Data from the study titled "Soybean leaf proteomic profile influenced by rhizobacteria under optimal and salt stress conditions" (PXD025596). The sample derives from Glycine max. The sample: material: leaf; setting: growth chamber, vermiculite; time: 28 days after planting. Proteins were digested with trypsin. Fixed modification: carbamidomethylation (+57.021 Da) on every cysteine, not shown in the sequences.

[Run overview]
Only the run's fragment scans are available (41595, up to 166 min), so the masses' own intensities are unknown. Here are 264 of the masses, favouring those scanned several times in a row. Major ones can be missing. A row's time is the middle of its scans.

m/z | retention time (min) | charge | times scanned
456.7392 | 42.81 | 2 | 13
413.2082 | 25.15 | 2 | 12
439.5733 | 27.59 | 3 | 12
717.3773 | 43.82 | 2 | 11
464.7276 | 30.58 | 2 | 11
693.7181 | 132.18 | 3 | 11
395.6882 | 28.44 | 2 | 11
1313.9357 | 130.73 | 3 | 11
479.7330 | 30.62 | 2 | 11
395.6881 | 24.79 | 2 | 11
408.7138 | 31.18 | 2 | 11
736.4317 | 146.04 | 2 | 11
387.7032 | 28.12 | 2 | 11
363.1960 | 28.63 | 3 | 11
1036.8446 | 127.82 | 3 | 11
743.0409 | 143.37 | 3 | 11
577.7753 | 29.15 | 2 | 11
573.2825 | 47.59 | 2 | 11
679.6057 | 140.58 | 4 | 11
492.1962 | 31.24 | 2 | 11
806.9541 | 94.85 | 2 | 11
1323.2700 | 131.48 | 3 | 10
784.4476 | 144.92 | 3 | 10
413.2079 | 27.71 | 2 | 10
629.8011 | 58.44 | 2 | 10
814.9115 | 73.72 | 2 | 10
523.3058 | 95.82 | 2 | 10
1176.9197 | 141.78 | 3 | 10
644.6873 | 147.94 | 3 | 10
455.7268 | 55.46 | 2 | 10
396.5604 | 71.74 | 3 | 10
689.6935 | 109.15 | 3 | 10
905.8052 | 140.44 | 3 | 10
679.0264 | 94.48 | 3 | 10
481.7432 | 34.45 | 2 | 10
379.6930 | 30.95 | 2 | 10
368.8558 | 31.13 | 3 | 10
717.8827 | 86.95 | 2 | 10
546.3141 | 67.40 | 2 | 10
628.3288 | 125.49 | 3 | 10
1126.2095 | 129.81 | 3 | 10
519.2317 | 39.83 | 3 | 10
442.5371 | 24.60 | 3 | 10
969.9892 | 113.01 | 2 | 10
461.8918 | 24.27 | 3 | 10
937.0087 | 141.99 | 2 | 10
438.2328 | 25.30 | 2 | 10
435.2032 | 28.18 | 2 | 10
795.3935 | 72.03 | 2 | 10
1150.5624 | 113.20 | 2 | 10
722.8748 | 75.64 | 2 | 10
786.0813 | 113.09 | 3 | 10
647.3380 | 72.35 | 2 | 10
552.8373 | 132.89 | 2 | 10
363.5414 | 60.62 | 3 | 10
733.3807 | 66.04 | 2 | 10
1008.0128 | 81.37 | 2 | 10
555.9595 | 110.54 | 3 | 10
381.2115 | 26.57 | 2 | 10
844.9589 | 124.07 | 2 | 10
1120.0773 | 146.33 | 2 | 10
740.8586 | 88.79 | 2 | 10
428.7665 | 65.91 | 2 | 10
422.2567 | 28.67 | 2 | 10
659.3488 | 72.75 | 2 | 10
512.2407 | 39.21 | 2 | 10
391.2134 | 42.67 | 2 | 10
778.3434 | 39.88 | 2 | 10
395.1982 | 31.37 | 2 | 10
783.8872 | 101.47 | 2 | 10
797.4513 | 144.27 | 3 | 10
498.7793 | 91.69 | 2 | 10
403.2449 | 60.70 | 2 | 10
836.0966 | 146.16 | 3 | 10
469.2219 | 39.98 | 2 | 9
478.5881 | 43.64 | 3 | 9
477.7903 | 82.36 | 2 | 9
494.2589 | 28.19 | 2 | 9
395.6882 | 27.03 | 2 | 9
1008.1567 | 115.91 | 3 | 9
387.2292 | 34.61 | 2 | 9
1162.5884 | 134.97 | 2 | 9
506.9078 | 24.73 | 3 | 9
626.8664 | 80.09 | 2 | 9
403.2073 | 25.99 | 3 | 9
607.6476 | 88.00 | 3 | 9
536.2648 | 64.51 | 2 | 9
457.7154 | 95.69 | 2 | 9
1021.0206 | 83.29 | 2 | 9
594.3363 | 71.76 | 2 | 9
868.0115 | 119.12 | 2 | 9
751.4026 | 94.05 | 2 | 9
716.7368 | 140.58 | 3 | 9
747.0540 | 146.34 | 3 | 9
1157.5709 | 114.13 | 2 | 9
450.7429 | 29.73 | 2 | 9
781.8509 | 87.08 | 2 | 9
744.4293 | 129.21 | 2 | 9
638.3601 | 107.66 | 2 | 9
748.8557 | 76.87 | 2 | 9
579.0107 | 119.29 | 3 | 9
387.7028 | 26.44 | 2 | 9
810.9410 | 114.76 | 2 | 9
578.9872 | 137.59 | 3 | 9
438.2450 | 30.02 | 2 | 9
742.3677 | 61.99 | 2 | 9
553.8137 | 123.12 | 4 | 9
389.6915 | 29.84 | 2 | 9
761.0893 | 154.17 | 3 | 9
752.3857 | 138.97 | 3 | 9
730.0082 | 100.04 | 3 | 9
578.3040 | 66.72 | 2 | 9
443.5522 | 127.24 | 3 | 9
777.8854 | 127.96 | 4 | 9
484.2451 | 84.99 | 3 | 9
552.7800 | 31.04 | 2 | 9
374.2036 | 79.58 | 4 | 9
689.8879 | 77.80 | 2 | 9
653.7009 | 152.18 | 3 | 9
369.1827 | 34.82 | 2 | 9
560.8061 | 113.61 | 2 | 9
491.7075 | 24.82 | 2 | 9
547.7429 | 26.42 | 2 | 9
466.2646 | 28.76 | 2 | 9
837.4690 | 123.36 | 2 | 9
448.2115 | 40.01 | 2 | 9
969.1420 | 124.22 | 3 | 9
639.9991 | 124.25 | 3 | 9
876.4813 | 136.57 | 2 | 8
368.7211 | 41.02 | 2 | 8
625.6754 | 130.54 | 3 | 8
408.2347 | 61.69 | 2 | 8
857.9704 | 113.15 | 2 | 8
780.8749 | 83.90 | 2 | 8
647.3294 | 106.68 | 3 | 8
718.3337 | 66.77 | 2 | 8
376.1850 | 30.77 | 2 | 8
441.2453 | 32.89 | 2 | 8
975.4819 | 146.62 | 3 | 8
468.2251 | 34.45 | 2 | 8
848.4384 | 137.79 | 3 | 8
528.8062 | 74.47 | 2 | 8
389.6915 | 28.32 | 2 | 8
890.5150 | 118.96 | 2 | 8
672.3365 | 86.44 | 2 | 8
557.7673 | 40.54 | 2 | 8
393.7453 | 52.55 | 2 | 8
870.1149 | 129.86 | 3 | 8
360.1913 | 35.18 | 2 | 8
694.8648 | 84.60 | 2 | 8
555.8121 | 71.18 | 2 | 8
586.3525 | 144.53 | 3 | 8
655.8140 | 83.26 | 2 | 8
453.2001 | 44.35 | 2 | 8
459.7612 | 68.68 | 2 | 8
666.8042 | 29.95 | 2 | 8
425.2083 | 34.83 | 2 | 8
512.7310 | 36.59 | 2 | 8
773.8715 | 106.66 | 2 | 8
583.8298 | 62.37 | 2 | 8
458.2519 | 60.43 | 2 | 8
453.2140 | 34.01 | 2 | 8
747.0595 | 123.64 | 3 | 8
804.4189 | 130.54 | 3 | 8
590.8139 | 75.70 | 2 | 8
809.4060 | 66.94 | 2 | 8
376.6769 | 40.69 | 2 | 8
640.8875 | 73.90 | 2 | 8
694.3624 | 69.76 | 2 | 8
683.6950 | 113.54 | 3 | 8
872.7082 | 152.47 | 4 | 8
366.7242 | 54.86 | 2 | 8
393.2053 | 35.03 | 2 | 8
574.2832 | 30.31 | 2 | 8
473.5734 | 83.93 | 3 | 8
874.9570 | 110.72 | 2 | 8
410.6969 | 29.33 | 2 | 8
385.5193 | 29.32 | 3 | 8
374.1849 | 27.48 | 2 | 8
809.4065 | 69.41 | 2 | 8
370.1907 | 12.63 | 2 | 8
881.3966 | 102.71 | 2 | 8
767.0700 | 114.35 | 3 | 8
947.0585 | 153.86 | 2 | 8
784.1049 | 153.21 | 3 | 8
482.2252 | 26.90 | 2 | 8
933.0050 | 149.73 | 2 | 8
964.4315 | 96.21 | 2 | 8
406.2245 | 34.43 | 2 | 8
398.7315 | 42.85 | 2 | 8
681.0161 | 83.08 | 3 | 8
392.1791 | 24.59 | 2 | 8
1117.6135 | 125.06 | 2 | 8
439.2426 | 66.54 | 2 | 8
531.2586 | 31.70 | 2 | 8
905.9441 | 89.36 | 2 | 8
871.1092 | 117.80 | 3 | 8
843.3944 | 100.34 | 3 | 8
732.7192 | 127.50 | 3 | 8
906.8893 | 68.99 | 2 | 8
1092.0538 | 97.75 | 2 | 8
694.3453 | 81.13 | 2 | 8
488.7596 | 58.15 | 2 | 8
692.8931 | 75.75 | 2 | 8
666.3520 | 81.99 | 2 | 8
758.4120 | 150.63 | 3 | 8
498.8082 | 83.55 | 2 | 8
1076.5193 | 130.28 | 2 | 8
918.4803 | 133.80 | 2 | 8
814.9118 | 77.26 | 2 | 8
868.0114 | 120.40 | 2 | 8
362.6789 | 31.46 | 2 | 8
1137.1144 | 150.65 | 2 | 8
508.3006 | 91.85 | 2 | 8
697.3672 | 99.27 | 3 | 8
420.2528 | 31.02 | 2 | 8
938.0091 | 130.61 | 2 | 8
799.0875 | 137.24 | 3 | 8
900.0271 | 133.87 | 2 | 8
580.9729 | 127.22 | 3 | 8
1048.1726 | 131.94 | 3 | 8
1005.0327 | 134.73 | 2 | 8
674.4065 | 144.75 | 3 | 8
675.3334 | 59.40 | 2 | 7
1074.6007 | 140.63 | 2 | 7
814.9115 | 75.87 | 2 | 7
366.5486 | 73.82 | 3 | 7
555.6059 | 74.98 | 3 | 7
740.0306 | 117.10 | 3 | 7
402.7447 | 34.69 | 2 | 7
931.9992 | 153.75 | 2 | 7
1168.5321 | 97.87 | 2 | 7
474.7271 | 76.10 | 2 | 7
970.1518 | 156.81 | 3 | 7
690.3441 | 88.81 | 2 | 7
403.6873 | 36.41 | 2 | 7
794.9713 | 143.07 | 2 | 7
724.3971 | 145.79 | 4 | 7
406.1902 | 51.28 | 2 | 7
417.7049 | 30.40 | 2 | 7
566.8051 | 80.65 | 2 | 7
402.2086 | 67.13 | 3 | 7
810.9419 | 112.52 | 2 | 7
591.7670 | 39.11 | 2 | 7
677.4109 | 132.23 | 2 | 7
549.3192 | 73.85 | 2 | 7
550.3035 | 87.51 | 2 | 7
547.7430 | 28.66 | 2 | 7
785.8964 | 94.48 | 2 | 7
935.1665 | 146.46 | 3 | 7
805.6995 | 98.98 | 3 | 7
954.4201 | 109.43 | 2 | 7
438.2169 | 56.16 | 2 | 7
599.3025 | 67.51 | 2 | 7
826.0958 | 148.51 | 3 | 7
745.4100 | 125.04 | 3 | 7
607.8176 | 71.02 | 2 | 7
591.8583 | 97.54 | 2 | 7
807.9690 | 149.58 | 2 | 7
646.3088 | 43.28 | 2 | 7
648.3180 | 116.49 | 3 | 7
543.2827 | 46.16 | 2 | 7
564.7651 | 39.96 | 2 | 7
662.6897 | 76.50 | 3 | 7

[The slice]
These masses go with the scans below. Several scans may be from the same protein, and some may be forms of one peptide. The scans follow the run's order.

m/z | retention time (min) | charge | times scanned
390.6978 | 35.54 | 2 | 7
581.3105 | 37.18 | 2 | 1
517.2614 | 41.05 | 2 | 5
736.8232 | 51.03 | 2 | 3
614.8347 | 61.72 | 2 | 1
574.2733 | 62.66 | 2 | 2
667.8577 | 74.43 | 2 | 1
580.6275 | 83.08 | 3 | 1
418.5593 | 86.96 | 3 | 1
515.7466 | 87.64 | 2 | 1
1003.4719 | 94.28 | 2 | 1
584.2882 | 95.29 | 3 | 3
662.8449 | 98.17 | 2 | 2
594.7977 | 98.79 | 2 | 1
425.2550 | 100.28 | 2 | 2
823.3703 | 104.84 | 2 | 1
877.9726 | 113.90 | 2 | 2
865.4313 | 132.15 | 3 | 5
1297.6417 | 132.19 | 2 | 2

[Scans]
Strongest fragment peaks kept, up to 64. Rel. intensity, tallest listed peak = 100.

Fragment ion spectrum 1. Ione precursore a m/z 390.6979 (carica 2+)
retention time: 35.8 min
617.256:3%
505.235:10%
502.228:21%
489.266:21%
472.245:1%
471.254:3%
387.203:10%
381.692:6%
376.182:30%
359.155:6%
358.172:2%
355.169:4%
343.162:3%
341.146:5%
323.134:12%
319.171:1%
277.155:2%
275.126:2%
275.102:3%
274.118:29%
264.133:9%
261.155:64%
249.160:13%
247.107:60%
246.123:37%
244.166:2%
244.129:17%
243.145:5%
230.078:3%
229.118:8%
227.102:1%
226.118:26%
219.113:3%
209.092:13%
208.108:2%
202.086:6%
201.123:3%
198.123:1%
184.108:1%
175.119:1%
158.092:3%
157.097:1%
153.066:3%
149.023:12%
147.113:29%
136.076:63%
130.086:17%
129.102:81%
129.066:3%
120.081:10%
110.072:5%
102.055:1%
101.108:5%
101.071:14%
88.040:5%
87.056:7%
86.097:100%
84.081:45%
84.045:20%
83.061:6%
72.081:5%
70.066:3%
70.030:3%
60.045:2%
Peak assignments: nothing assigned
Rank 1: not identified

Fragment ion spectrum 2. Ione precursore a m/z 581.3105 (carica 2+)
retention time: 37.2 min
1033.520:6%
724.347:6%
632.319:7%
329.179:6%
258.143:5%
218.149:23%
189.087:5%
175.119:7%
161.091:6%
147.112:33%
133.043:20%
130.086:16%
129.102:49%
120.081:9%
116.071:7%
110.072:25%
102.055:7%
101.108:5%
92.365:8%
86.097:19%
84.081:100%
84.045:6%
Peak assignments: 147.112 y(1) +K | 218.149 y(2) +A | 632.319 y(6) | 1033.520 y(11) | 129.102 y(1)-H2O | 130.086 y(1)-NH3 | 329.179 y(3)-H2O | 101.108 a(1) | 84.045 immonium E-H2O | 84.081 immonium K-NH3 | 102.055 immonium E
Rank 1: KGASSVEGVEAK
Reliability: very likely, 90%
From: NAD(P)H dehydrogenase (quinone) (LOC100499870, C6SXL2)

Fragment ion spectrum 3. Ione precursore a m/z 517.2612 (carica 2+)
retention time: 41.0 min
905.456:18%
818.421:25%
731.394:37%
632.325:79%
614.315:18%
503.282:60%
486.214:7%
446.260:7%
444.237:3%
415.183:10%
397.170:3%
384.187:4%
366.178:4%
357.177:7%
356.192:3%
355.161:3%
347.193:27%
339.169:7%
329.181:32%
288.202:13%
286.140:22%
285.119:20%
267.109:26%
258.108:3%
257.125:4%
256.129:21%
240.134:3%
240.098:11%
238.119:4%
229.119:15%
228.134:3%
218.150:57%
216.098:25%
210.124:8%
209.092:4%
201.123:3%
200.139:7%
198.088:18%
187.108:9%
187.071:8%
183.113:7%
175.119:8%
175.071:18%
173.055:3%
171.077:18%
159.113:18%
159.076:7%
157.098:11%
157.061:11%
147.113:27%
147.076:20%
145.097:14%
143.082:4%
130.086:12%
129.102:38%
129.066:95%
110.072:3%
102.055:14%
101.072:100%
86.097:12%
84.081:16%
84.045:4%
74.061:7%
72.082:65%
Against scan 2, this peptide measures about 128.10 Da lighter. Shared peaks include that scan's y(1), y(2) and y(6).
Peak assignments: 147.113 y(1) +K | 218.150 y(2) +A | 347.193 y(3) +E | 446.260 y(4) +V | 503.282 y(5) +G | 632.325 y(6) +E | 731.394 y(7) +V | 818.421 y(8) +S | 905.456 y(9) +S | 129.066 b(2) +GA | 216.098 b(3) +S | 129.102 y(1)-H2O | 130.086 y(1)-NH3 | 200.139 y(2)-H2O | 201.123 y(2)-NH3 | 329.181 y(3)-H2O | 614.315 y(6)-H2O | 198.088 b(3)-H2O | 285.119 b(4)-H2O | 384.187 b(5)-H2O | 101.072 a(2) | 147.076 SS-CO internal | 157.061 SS-H2O internal | 157.098 GV internal | 159.076 AS internal | 159.113 SV-CO internal | 175.071 SS internal | 187.071 EG internal | 187.108 SV internal | 229.119 VE internal | 286.140 VEG internal | 357.177 GVEA internal | 415.183 EGVE internal | 72.082 immonium V | 84.045 immonium E-H2O | 84.081 immonium K-NH3 | 102.055 immonium E
Rank 1: GASSVEGVEAK
Reliability: near certain, 99%
From: NAD(P)H dehydrogenase (quinone) (LOC100499870, C6SXL2)

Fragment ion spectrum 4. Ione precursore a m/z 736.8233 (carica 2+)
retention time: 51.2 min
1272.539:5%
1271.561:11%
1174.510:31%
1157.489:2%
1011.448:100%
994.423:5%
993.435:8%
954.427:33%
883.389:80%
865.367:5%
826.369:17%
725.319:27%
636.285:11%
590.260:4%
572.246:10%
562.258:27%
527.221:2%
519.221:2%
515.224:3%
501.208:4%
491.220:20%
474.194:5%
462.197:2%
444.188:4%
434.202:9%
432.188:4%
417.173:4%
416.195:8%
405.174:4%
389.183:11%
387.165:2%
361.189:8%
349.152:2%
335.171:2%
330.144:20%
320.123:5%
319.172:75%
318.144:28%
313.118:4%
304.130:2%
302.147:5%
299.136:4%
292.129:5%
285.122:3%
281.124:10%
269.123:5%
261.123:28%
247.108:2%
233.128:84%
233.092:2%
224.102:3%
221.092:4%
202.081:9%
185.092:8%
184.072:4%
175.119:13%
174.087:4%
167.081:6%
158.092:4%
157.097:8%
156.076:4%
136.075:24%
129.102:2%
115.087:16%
Peak assignments: 175.119 y(1) +R | 319.172 y(3) +GS | 434.202 y(4) +D | 491.220 y(5) +G | 562.258 y(6) +A | 725.319 y(7) +Y | 826.369 y(8) +T | 883.389 y(9) +G | 954.427 y(10) +A | 1011.448 y(11) +G | 1174.510 y(12) +Y | 1271.561 y(13) +P | 636.285 y(13)++ | 202.081 b(3) +GGS | 299.136 b(4) +P | 462.197 b(5) +Y | 519.221 b(6) +G | 590.260 b(7) +A | 158.092 y(1)-NH3 | 302.147 y(3)-NH3 | 417.173 y(4)-NH3 | 474.194 y(5)-NH3 | 405.174 y(8)-NH3++ | 993.435 y(11)-H2O | 994.423 y(11)-NH3 | 1157.489 y(12)-NH3 | 184.072 b(3)-H2O | 281.124 b(4)-H2O | 444.188 b(5)-H2O | 501.208 b(6)-H2O | 572.246 b(7)-H2O | 174.087 a(3) | 157.097 SP-CO internal | 167.081 SP-H2O internal | 185.092 SP internal | 221.092 YG internal | 233.128 PY-CO internal | 261.123 PY internal | 292.129 YGA internal | 318.144 PYG internal | 349.152 YGAG internal | 389.183 PYGA internal | 136.075 immonium Y
Rank 1: GGSPYGAGTYAGDGSR
Reliability: near certain, 99%
From: NAD(P)H dehydrogenase (quinone) (LOC100499870, C6SXL2)

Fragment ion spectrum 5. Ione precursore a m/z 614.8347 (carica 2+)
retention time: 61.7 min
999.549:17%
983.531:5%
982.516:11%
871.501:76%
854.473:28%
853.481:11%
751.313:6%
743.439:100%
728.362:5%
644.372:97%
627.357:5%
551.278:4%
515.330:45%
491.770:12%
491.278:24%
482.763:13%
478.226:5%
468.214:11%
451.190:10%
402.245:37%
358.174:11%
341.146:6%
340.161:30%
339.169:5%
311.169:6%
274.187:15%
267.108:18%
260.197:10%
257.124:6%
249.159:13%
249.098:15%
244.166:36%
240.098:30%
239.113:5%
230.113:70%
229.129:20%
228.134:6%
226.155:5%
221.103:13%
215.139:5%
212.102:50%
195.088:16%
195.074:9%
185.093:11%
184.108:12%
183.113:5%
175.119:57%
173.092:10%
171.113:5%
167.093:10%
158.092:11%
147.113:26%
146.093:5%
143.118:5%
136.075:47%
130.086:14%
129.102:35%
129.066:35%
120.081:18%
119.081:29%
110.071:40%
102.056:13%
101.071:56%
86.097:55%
Peak assignments: 175.119 y(1) +R | 274.187 y(2) +V | 402.245 y(3) +Q | 515.330 y(4) +I | 644.372 y(5) +E | 743.439 y(6) +V | 871.501 y(7) +Q | 999.549 y(8) +Q | 129.066 b(2) +GA | 230.113 b(3) +T | 358.174 b(4) +Q | 158.092 y(1)-NH3 | 853.481 y(7)-H2O | 854.473 y(7)-NH3 | 491.278 y(8)-H2O++ | 491.770 y(8)-NH3++ | 212.102 b(3)-H2O | 340.161 b(4)-H2O | 341.146 b(4)-NH3 | 101.071 a(2) | 173.092 AT internal | 228.134 QV internal | 229.129 QQ-CO internal | 257.124 QQ internal | 86.097 immonium L/I | 102.056 immonium E
Rank 1: GATQQVEIQVR
Reliability: near certain, 99%
From: aspartate--tRNA ligase (LOC100811577, I1MX58)

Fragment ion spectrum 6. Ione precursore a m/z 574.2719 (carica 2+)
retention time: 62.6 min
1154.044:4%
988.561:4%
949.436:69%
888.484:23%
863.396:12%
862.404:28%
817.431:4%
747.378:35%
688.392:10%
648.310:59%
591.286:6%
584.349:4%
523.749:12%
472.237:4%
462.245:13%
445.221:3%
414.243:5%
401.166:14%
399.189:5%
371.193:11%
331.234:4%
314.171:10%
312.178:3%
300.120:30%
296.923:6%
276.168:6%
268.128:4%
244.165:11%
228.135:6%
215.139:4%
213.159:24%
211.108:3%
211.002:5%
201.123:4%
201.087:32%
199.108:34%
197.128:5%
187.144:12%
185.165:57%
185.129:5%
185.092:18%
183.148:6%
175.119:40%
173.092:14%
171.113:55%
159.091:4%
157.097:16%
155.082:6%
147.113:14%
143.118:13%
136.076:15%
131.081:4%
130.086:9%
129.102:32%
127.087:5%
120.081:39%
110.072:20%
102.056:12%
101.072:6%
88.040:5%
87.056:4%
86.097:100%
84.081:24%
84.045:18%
Peak assignments: 175.119 y(1) +R | 276.168 y(2) +T | 462.245 y(3) +W | 591.286 y(4) +E | 648.310 y(5) +G | 747.378 y(6) +V | 862.404 y(7) +D | 949.436 y(8) +S | 523.749 y(9)++ +P | 199.108 b(2) +TP | 401.166 b(4) +SD | 445.221 y(3)-NH3 | 268.128 b(3)-H2O | 171.113 a(2) | 300.120 PSD internal | 399.189 PSDV internal | 84.045 immonium E-H2O | 88.040 immonium D | 102.056 immonium E | 159.091 immonium W
Rank 1: TPSDVGEWTR
Reliability: near certain, 99%
From: aspartate--tRNA ligase (LOC100811577, I1MX58)

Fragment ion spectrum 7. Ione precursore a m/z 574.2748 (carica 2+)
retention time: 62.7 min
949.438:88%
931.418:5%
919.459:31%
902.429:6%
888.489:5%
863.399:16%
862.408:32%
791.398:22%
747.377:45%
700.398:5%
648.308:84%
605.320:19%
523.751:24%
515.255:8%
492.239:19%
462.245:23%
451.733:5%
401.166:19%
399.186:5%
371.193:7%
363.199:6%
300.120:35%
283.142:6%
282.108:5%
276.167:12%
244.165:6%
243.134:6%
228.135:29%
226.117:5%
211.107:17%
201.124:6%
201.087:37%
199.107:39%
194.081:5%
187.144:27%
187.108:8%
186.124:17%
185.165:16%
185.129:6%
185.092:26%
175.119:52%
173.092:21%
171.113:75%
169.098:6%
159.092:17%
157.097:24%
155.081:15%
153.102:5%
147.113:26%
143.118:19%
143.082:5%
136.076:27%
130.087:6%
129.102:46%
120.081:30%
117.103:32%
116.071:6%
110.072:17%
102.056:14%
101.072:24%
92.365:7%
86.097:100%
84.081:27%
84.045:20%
Same precursor as scan 6 and at about the same time. Shared peaks include scan 6's y(1), y(2), y(3), y(5), y(6), y(7), y(8) and y(9)++.
Peak assignments: 175.119 y(1) +R | 276.167 y(2) +T | 462.245 y(3) +W | 648.308 y(5) +GE | 747.377 y(6) +V | 862.408 y(7) +D | 949.438 y(8) +S | 523.751 y(9)++ +P | 199.107 b(2) +TP | 401.166 b(4) +SD | 931.418 y(8)-H2O | 171.113 a(2) | 282.108 PSD-H2O internal | 300.120 PSD internal | 399.186 PSDV internal | 84.045 immonium E-H2O | 102.056 immonium E | 159.092 immonium W
Rank 1: TPSDVGEWTR
Reliability: near certain, 99%
From: aspartate--tRNA ligase (LOC100811577, I1MX58)

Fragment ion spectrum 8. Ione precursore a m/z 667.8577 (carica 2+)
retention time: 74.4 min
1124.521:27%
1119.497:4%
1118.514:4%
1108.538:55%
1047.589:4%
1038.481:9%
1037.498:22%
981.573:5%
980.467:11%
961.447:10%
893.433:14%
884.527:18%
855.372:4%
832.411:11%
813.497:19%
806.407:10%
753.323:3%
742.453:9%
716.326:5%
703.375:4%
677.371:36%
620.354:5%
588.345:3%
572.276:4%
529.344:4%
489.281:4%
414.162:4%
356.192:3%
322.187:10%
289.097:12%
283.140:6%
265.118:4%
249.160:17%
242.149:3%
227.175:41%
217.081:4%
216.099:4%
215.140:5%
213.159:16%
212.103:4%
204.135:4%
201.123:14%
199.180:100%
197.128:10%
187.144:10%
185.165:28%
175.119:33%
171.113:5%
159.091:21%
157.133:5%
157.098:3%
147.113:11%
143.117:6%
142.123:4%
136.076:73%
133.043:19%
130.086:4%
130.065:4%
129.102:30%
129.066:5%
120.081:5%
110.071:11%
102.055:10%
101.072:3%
Peak assignments: 175.119 y(1) +R | 322.187 y(2) +F | 620.354 y(6) | 677.371 y(7) +G | 806.407 y(8) +E | 893.433 y(9) +S | 980.467 y(10) +S | 1037.498 y(11) +G | 1108.538 y(12) +A | 227.175 b(2) +LI | 199.180 a(2) | 216.099 AGS internal | 242.149 IAG internal | 102.055 immonium E | 120.081 immonium F
Rank 1: LIAGSSEGGAAVFR
Reliability: near certain, 99%
From: aspartate--tRNA ligase (LOC100811577, I1MX58)

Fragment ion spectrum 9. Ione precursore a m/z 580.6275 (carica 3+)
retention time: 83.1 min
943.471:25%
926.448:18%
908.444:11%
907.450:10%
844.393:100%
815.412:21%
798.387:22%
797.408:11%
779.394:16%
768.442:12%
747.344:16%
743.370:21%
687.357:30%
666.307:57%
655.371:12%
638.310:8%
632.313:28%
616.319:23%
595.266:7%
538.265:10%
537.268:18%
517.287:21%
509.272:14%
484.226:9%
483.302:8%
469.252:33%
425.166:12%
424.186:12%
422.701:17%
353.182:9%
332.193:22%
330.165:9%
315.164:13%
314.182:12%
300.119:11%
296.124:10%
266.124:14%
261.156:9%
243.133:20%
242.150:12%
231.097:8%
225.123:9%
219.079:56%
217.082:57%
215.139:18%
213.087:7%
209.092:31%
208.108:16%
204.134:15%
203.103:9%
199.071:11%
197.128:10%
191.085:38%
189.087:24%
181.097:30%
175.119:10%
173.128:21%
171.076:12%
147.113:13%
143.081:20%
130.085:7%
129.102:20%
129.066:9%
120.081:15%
Peak assignments: 147.113 y(1) +K | 204.134 y(2) +G | 332.193 y(3) +Q | 469.252 y(4) +H | 616.319 y(5) +F | 687.357 y(6) +A | 815.412 y(7) +Q | 943.471 y(8) +Q | 797.408 b(7) | 129.102 y(1)-H2O | 130.085 y(1)-NH3 | 314.182 y(3)-H2O | 315.164 y(3)-NH3 | 798.387 y(7)-NH3 | 926.448 y(8)-NH3 | 208.108 b(2)-H2O | 209.092 b(2)-NH3 | 296.124 b(3)-NH3 | 424.186 b(4)-H2O | 425.166 b(4)-NH3 | 537.268 b(5)-H2O | 666.307 b(6)-H2O | 779.394 b(7)-H2O | 907.450 b(8)-H2O | 908.444 b(8)-NH3 | 330.165 SEL internal | 120.081 immonium F
Rank 1: QPSELELQQAFHQGK
Reliability: near certain, 99%
From: NAD(P)H dehydrogenase (quinone) (LOC100499870, C6SXL2)

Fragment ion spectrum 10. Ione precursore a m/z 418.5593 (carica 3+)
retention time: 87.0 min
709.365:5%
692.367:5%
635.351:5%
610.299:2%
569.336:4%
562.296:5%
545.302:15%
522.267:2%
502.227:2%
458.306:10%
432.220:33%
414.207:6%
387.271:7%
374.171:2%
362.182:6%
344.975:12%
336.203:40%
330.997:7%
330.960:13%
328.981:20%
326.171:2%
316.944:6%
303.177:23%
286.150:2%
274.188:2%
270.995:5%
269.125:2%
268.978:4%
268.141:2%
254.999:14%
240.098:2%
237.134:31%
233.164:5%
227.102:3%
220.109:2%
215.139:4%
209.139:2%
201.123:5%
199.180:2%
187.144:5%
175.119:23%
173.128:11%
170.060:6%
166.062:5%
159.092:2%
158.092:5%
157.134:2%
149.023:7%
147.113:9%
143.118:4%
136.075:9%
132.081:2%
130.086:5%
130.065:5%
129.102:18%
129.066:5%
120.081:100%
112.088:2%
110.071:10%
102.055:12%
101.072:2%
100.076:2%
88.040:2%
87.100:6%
Peak assignments: 175.119 y(1) +R | 303.177 y(2) +Q | 432.220 y(3) +E | 545.302 y(4) +L | 692.367 y(5) +F | 237.134 b(2) +VH | 336.203 b(3) +V | 562.296 b(5) +PE | 709.365 b(6) +F | 158.092 y(1)-NH3 | 286.150 y(2)-NH3 | 414.207 y(3)-H2O | 209.139 a(2) | 227.102 PE internal | 326.171 VPE internal | 374.171 PEF internal | 101.072 immonium Q | 102.055 immonium E | 110.071 immonium H | 112.088 immonium R-NH3 | 120.081 immonium F
Rank 1: VHVPEFLEQR
Reliability: near certain, 99%
From: aspartate--tRNA ligase (LOC100811577, I1MX58)

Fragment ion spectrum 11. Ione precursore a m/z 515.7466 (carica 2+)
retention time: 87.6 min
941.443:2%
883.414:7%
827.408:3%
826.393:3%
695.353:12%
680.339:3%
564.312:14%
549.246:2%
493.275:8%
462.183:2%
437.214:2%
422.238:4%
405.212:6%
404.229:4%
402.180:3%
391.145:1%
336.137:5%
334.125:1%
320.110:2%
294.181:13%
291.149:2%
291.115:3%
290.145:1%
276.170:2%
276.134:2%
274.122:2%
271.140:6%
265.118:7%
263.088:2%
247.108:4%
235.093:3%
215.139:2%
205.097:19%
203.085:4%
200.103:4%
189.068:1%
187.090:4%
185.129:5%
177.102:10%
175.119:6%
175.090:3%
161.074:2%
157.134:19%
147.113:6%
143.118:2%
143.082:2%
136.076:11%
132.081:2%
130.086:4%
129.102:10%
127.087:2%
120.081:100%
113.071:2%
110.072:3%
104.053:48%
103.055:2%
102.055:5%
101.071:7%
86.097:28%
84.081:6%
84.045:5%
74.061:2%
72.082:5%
Peak assignments: 147.113 y(1) +K | 294.181 y(2) +F | 422.238 y(3) +Q | 493.275 y(4) +A | 564.312 y(5) +A | 695.353 y(6) +M | 826.393 y(7) +M | 883.414 y(8) +G | 205.097 b(2) +FG | 336.137 b(3) +M | 129.102 y(1)-H2O | 130.086 y(1)-NH3 | 276.170 y(2)-H2O | 404.229 y(3)-H2O | 405.212 y(3)-NH3 | 177.102 a(2) | 143.082 AA internal | 161.074 GM-CO internal | 175.090 MA-CO internal | 189.068 GM internal | 200.103 AQ internal | 203.085 MA internal | 235.093 MM-CO internal | 263.088 MM internal | 271.140 AAQ internal | 274.122 MAA internal | 276.134 QF internal | 320.110 GMM internal | 334.125 MMA internal | 391.145 GMMA internal | 402.180 MAAQ internal | 84.045 immonium Q-NH3 | 84.081 immonium K-NH3 | 101.071 immonium Q | 104.053 immonium M | 120.081 immonium F
Rank 1: FGMMAAQFK
Reliability: near certain, 99%
From: NAD(P)H dehydrogenase (quinone) (LOC100499870, C6SXL2)
Probable second peptide in the scan: ALEYENFDKFDR (3+, m/z 516.24): 175.119 y(1) | 185.129 b(2) | 290.145 y(2) | 437.214 y(3) | 680.339 y(5) | 827.408 y(6) | 941.443 y(7)

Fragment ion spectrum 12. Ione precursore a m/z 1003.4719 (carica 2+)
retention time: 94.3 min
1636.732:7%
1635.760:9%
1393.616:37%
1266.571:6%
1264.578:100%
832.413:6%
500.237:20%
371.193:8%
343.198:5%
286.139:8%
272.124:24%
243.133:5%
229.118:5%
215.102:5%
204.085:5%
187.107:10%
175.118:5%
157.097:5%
Peak assignments: 175.118 y(1) +R | 832.413 y(7) | 1264.578 y(11) | 1393.616 y(12) +E | 1635.760 y(14) +EI | 215.102 b(2) +DV | 272.124 b(3) +G | 371.193 b(4) +V | 500.237 b(5) +E | 187.107 a(2) | 343.198 a(4) | 157.097 VG internal | 229.118 VE internal | 243.133 EI internal | 286.139 GVE internal
Rank 1: DVGVEIEPYGDLNTEAER
Reliability: very likely, 90%
From: aspartate--tRNA ligase (LOC100811577, I1MX58)

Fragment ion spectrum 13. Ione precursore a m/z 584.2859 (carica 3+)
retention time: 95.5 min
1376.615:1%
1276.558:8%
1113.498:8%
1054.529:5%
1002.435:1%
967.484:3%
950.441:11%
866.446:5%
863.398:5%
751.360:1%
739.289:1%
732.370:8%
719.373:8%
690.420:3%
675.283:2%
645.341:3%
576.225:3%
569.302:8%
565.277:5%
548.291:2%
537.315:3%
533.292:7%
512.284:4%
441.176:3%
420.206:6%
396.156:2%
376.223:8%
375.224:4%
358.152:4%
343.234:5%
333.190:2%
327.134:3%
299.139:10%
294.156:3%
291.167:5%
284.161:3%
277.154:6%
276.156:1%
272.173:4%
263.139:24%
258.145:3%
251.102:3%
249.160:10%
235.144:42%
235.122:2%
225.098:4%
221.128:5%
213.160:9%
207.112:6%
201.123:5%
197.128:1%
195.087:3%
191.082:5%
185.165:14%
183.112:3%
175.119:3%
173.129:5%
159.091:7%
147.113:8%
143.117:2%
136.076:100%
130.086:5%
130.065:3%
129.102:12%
Peak assignments: 147.113 y(1) +K | 276.156 y(2) +E | 375.224 y(3) +V | 512.284 y(4) +H | 569.302 y(5) +G | 732.370 y(6) +Y | 863.398 y(7) +M | 950.441 y(8) +S | 1113.498 y(9) +Y | 1276.558 y(10) +Y | 263.139 b(2) +VY | 376.223 b(3) +I | 1376.615 b(11) | 129.102 y(1)-H2O | 130.086 y(1)-NH3 | 258.145 y(2)-H2O | 235.144 a(2) | 185.165 IV-CO internal | 195.087 GH internal | 213.160 IV internal | 249.160 YI-CO internal | 251.102 YS internal | 277.154 YI internal | 294.156 GHV internal | 299.139 YY-CO internal | 327.134 YY internal | 358.152 YGH internal | 136.076 immonium Y
Rank 1: VYIVYYSMYGHVEK
Reliability: near certain, 99%
From: NAD(P)H dehydrogenase (quinone) (LOC100499870, C6SXL2)

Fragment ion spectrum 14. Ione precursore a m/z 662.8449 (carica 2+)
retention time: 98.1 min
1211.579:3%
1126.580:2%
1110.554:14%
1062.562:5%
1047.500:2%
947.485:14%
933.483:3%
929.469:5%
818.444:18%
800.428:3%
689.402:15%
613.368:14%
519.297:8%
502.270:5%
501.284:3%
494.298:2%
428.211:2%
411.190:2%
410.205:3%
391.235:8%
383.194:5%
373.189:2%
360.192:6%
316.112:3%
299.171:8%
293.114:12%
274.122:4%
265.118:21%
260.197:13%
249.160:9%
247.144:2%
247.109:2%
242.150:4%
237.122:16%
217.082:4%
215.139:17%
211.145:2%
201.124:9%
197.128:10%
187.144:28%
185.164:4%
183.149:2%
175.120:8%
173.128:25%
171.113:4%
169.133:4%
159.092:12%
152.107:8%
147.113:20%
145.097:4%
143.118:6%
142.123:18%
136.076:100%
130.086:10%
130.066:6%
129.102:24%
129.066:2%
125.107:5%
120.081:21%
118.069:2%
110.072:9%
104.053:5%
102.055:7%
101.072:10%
Peak assignments: 147.113 y(1) +K | 260.197 y(2) +L | 391.235 y(3) +M | 519.297 y(4) +Q | 689.402 y(6) +GI | 818.444 y(7) +E | 947.485 y(8) +E | 1110.554 y(9) +Y | 215.139 b(2) +LT | 129.102 y(1)-H2O | 130.086 y(1)-NH3 | 501.284 y(4)-H2O | 502.270 y(4)-NH3 | 800.428 y(7)-H2O | 929.469 y(8)-H2O | 197.128 b(2)-H2O | 360.192 b(3)-H2O | 187.144 a(2) | 143.118 GI-CO internal | 171.113 GI internal | 237.122 TY-CO internal | 242.150 IQ internal | 247.109 TY-H2O internal | 265.118 TY internal | 293.114 YE internal | 299.171 GIQ internal | 316.112 EEG internal | 373.189 IQM internal | 428.211 EGIQ internal | 101.072 immonium Q | 102.055 immonium E | 104.053 immonium M | 136.076 immonium Y
Rank 1: LTYEEGIQMLK
Reliability: near certain, 99%
From: aspartate--tRNA ligase (LOC100811577, I1MX58)

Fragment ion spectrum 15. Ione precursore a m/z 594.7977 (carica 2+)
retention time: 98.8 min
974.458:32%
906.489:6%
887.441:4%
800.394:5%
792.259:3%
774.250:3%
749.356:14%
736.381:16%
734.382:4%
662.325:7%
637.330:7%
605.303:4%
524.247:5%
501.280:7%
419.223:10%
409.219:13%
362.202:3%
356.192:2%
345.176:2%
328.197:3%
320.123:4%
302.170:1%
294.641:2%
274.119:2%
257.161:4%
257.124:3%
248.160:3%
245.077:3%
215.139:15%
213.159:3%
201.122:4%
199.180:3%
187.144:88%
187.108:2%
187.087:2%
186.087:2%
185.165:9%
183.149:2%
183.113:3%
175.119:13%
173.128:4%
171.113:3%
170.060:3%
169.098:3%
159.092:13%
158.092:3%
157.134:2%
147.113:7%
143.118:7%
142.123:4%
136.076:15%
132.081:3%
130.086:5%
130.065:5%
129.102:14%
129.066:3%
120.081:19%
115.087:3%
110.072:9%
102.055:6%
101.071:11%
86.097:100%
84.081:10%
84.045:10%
Peak assignments: 175.119 y(1) +R | 409.219 y(3) +SF | 524.247 y(4) +D | 637.330 y(5) +I | 800.394 y(6) +Y | 974.458 y(8) +SS | 215.139 b(2) +TI | 302.170 b(3) +S | 158.092 y(1)-NH3 | 187.144 a(2) | 173.128 IS-CO internal | 183.113 IS-H2O internal | 201.122 IS internal | 86.097 immonium L/I | 120.081 immonium F | 136.076 immonium Y
Rank 1: TISSYIDSFR
Reliability: near certain, 99%
From: aspartate--tRNA ligase (LOC100811577, I1MX58)

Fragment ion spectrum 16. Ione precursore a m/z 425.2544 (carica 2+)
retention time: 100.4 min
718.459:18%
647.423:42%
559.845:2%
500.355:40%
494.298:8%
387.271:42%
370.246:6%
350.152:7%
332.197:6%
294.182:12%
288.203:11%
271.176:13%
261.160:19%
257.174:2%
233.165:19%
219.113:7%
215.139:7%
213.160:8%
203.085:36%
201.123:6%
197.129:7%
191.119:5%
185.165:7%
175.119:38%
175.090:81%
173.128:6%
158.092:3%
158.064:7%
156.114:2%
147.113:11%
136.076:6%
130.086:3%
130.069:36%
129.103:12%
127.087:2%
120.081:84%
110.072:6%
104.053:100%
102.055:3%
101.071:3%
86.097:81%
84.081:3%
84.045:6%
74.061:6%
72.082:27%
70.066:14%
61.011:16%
Peak assignments: 175.119 y(1) +R | 288.203 y(2) +I | 387.271 y(3) +V | 500.355 y(4) +L | 647.423 y(5) +F | 718.459 y(6) +A | 203.085 b(2) +MA | 350.152 b(3) +F | 158.092 y(1)-NH3 | 271.176 y(2)-NH3 | 370.246 y(3)-NH3 | 175.090 a(2) | 185.165 LV-CO internal | 191.119 AF-CO internal | 213.160 LV internal | 219.113 AF internal | 233.165 FL-CO internal | 261.160 FL internal | 332.197 AFL internal | 72.082 immonium V | 86.097 immonium L/I | 104.053 immonium M | 120.081 immonium F
Rank 1: MAFLVIR
Reliability: near certain, 99%
From: aspartate--tRNA ligase (LOC100811577, I1MX58)

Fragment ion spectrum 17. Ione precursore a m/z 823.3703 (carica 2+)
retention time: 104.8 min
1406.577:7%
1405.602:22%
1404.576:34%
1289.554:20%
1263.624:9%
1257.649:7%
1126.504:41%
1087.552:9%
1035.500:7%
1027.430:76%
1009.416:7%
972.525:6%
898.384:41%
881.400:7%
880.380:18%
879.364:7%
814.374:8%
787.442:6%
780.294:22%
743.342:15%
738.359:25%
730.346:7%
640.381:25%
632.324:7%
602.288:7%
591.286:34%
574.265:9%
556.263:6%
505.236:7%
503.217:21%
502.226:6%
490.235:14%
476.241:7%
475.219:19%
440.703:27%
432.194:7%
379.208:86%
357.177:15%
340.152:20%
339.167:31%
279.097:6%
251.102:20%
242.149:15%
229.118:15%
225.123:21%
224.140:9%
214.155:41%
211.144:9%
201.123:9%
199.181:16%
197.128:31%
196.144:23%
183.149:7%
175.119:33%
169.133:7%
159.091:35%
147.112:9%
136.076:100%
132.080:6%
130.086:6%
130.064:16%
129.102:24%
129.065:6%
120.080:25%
Peak assignments: 175.119 y(1) +R | 379.208 y(3) +GF | 591.286 y(5) +PD | 738.359 y(6) +F | 898.384 y(7) +C | 1027.430 y(8) +E | 1126.504 y(9) +V | 1289.554 y(10) +Y | 1404.576 y(11) +D | 242.149 b(2) +QL | 357.177 b(3) +D | 574.265 y(5)-NH3 | 880.380 y(7)-H2O | 1009.416 y(8)-H2O | 224.140 b(2)-H2O | 225.123 b(2)-NH3 | 339.167 b(3)-H2O | 340.152 b(3)-NH3 | 502.226 b(4)-H2O | 503.217 b(4)-NH3 | 602.288 b(5)-NH3 | 730.346 b(6)-H2O | 214.155 a(2) | 814.374 precursor-H2O++ | 201.123 LD-CO internal | 229.118 LD internal | 251.102 DY-CO internal | 279.097 DY internal | 120.080 immonium F | 136.076 immonium Y
Rank 1: QLDYVECFPDGFR
Reliability: near certain, 99%
From: Vitamin K epoxide reductase domain-containing protein (LOC100817843, C6TIN0)

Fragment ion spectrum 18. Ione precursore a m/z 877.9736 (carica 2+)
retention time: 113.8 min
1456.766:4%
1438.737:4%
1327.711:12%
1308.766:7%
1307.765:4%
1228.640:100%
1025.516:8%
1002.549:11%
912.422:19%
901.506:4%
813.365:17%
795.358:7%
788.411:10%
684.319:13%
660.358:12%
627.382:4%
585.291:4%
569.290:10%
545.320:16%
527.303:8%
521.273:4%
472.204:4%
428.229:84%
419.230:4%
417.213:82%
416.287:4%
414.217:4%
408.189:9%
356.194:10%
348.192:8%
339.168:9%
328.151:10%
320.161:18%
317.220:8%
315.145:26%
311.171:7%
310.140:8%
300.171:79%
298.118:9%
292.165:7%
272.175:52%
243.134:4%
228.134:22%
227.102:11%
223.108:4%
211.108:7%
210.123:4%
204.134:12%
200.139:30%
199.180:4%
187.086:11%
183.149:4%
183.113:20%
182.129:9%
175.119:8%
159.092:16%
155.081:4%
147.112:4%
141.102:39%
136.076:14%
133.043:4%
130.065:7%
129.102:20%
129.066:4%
Peak assignments: 147.112 y(1) +K | 204.134 y(2) +G | 317.220 y(3) +L | 416.287 y(4) +V | 660.358 y(6) +DE | 788.411 y(7) +Q | 901.506 y(8) +L | 1002.549 y(9) +T | 1228.640 y(11) +PE | 1327.711 y(12) +V | 300.171 b(2) +LW | 428.229 b(3) +Q | 527.303 b(4) +V | 1438.737 b(12) | 129.102 y(1)-H2O | 272.175 a(2) | 200.139 QV-CO internal | 227.102 PE internal | 228.134 QV internal | 310.140 PET-H2O internal | 315.145 WQ internal | 328.151 PET internal | 414.217 WQV internal | 472.204 QDEV internal | 569.290 PETLQ internal | 684.319 PETLQD internal | 159.092 immonium W
Rank 1: LWQVPETLQDEVLGK
Reliability: near certain, 99%
From: NAD(P)H dehydrogenase (quinone) (LOC100499870, C6SXL2)

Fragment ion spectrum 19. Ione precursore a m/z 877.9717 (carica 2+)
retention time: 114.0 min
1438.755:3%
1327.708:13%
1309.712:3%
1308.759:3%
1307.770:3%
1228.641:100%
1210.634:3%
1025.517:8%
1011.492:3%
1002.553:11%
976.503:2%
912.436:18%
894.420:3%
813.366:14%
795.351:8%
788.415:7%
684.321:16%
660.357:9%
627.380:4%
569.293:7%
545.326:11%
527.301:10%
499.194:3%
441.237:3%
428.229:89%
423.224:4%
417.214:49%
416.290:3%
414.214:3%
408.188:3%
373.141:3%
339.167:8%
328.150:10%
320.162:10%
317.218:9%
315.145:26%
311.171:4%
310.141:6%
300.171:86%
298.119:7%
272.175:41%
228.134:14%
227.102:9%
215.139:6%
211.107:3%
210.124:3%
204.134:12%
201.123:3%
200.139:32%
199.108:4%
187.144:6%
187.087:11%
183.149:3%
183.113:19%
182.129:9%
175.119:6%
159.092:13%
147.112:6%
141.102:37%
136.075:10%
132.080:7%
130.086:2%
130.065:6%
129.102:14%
Same precursor as scan 18 and at about the same time. Recurring here: scan 18's y(2), y(3), y(4), y(6), y(7), y(9), y(11) and y(12).
Peak assignments: 147.112 y(1) +K | 204.134 y(2) +G | 317.218 y(3) +L | 416.290 y(4) +V | 545.326 y(5) +E | 660.357 y(6) +D | 788.415 y(7) +Q | 1002.553 y(9) +TL | 1228.641 y(11) +PE | 1327.708 y(12) +V | 300.171 b(2) +LW | 428.229 b(3) +Q | 527.301 b(4) +V | 129.102 y(1)-H2O | 130.086 y(1)-NH3 | 1309.712 y(12)-H2O | 1438.755 y(13)-NH3 | 272.175 a(2) | 187.144 TL-CO internal | 199.108 PE-CO internal | 200.139 QV-CO internal | 215.139 TL internal | 227.102 PE internal | 228.134 QV internal | 310.141 PET-H2O internal | 315.145 WQ internal | 328.150 PET internal | 414.214 WQV internal | 441.237 PETL internal | 569.293 PETLQ internal | 684.321 PETLQD internal | 159.092 immonium W
Rank 1: LWQVPETLQDEVLGK
Reliability: near certain, 99%
From: NAD(P)H dehydrogenase (quinone) (LOC100499870, C6SXL2)

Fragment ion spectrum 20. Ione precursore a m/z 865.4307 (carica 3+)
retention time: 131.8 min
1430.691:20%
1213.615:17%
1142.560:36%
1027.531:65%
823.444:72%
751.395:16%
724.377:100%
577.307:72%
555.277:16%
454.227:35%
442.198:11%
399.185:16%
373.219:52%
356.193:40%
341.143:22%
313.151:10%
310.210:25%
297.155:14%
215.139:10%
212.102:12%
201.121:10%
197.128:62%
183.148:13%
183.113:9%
Peak assignments: 373.219 y(3) +PTR | 577.307 y(5) +GF | 724.377 y(6) +F | 823.444 y(7) +V | 1027.531 y(9) +GF | 1142.560 y(10) +D | 399.185 b(4) | 356.193 y(3)-NH3 | 183.113 LS-H2O internal | 197.128 VP internal | 201.121 LS internal | 212.102 PN internal | 215.139 IT internal | 310.210 PVI internal | 313.151 TPN internal | 341.143 PNE internal | 454.227 PNEL internal
Rank 1: SDVPVITPNELSEADGFVFGFPTR
Reliability: very likely, 90%
From: NAD(P)H dehydrogenase (quinone) (LOC100499870, C6SXL2)

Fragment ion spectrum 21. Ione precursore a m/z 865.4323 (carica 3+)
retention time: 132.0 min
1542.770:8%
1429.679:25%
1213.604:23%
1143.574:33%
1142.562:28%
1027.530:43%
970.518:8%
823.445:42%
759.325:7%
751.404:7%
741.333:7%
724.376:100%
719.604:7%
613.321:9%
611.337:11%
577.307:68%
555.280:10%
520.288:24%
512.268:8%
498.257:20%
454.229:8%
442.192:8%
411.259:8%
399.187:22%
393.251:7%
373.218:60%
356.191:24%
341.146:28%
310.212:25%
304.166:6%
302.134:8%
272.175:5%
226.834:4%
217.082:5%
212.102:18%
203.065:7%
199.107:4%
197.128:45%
The same precursor as scan 20 and at about the same time. Shared peaks include that scan's b(4), y(3), y(5), y(6), y(7), y(9) and y(10).
Peak assignments: 373.218 y(3) +PTR | 520.288 y(4) +F | 577.307 y(5) +G | 724.376 y(6) +F | 823.445 y(7) +V | 970.518 y(8) +F | 1027.530 y(9) +G | 1142.562 y(10) +D | 1213.604 y(11) +A | 1429.679 y(13) +SE | 1542.770 y(14) +L | 203.065 b(2) +SD | 302.134 b(3) +V | 399.187 b(4) +P | 498.257 b(5) +V | 611.337 b(6) +I | 356.191 y(3)-NH3 | 197.128 VP internal | 199.107 TP internal | 212.102 PN internal | 217.082 SE internal | 304.166 GFV internal | 310.212 PVI internal | 341.146 PNE internal | 411.259 PVIT internal | 442.192 TPNE internal | 454.229 PNEL internal | 1143.574 y(10) isotope
Rank 1: SDVPVITPNELSEADGFVFGFPTR
Reliability: near certain, 99%
From: NAD(P)H dehydrogenase (quinone) (LOC100499870, C6SXL2)

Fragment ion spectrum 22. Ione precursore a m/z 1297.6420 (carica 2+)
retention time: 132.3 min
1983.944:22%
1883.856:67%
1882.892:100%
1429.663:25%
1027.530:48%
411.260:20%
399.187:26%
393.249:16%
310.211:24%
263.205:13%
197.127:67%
Same neutral mass as scan 21, at another charge and at about the same time. The peaks in common include that scan's b(4), y(9) and y(13).
Peak assignments: 1027.530 y(9) | 1429.663 y(13) | 1882.892 y(17) | 1983.944 y(18) +T | 399.187 b(4) | 197.127 VP internal | 310.211 PVI internal | 411.260 PVIT internal
Rank 1: SDVPVITPNELSEADGFVFGFPTR
Reliability: toss-up, 60%
From: NAD(P)H dehydrogenase (quinone) (LOC100499870, C6SXL2), if the peptide is right

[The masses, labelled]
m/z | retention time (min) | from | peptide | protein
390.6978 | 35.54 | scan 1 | not assigned | -
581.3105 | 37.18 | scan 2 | KGASSVEGVEAK | NAD(P)H dehydrogenase (quinone) (C6SXL2)
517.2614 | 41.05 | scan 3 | GASSVEGVEAK | NAD(P)H dehydrogenase (quinone) (C6SXL2)
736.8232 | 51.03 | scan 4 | GGSPYGAGTYAGDGSR | NAD(P)H dehydrogenase (quinone) (C6SXL2)
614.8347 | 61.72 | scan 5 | GATQQVEIQVR | aspartate--tRNA ligase (I1MX58)
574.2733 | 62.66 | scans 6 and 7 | TPSDVGEWTR | aspartate--tRNA ligase (I1MX58)
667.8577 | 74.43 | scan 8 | LIAGSSEGGAAVFR | aspartate--tRNA ligase (I1MX58)
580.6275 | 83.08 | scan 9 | QPSELELQQAFHQGK | NAD(P)H dehydrogenase (quinone) (C6SXL2)
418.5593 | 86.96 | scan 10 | VHVPEFLEQR | aspartate--tRNA ligase (I1MX58)
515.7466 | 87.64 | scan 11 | FGMMAAQFK | NAD(P)H dehydrogenase (quinone) (C6SXL2)
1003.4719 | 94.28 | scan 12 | DVGVEIEPYGDLNTEAER | aspartate--tRNA ligase (I1MX58)
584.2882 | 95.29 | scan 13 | VYIVYYSMYGHVEK | NAD(P)H dehydrogenase (quinone) (C6SXL2)
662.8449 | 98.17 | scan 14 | LTYEEGIQMLK | aspartate--tRNA ligase (I1MX58)
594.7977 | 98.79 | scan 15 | TISSYIDSFR | aspartate--tRNA ligase (I1MX58)
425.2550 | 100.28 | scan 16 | MAFLVIR | aspartate--tRNA ligase (I1MX58)
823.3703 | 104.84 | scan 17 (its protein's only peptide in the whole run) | QLDYVECFPDGFR | Vitamin K epoxide reductase domain-containing protein (C6TIN0) (rests on one peptide)
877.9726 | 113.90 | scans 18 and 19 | LWQVPETLQDEVLGK | NAD(P)H dehydrogenase (quinone) (C6SXL2)
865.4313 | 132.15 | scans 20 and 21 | SDVPVITPNELSEADGFVFGFPTR | NAD(P)H dehydrogenase (quinone) (C6SXL2)
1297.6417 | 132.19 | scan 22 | SDVPVITPNELSEADGFVFGFPTR (uncertain) | NAD(P)H dehydrogenase (quinone) (C6SXL2), if the peptide is right

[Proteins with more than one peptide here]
- Scans 2, 3, 4, 9, 11, 13, 18, 19, 20 and 21: 8 peptides of NAD(P)H dehydrogenase (quinone) (LOC100499870, C6SXL2). These scans cover residues 5-18, 25-51, 58-90 and 160-190 of its 203 residues. Scan 22 may belong here too.
- Scans 5, 6, 7, 8, 10, 12, 14, 15 and 16: 8 peptides of aspartate--tRNA ligase (LOC100811577, I1MX58). These scans cover residues 75-84, 113-119, 168-178, 266-279, 389-417, 475-484 and 494-503 of its 544 residues.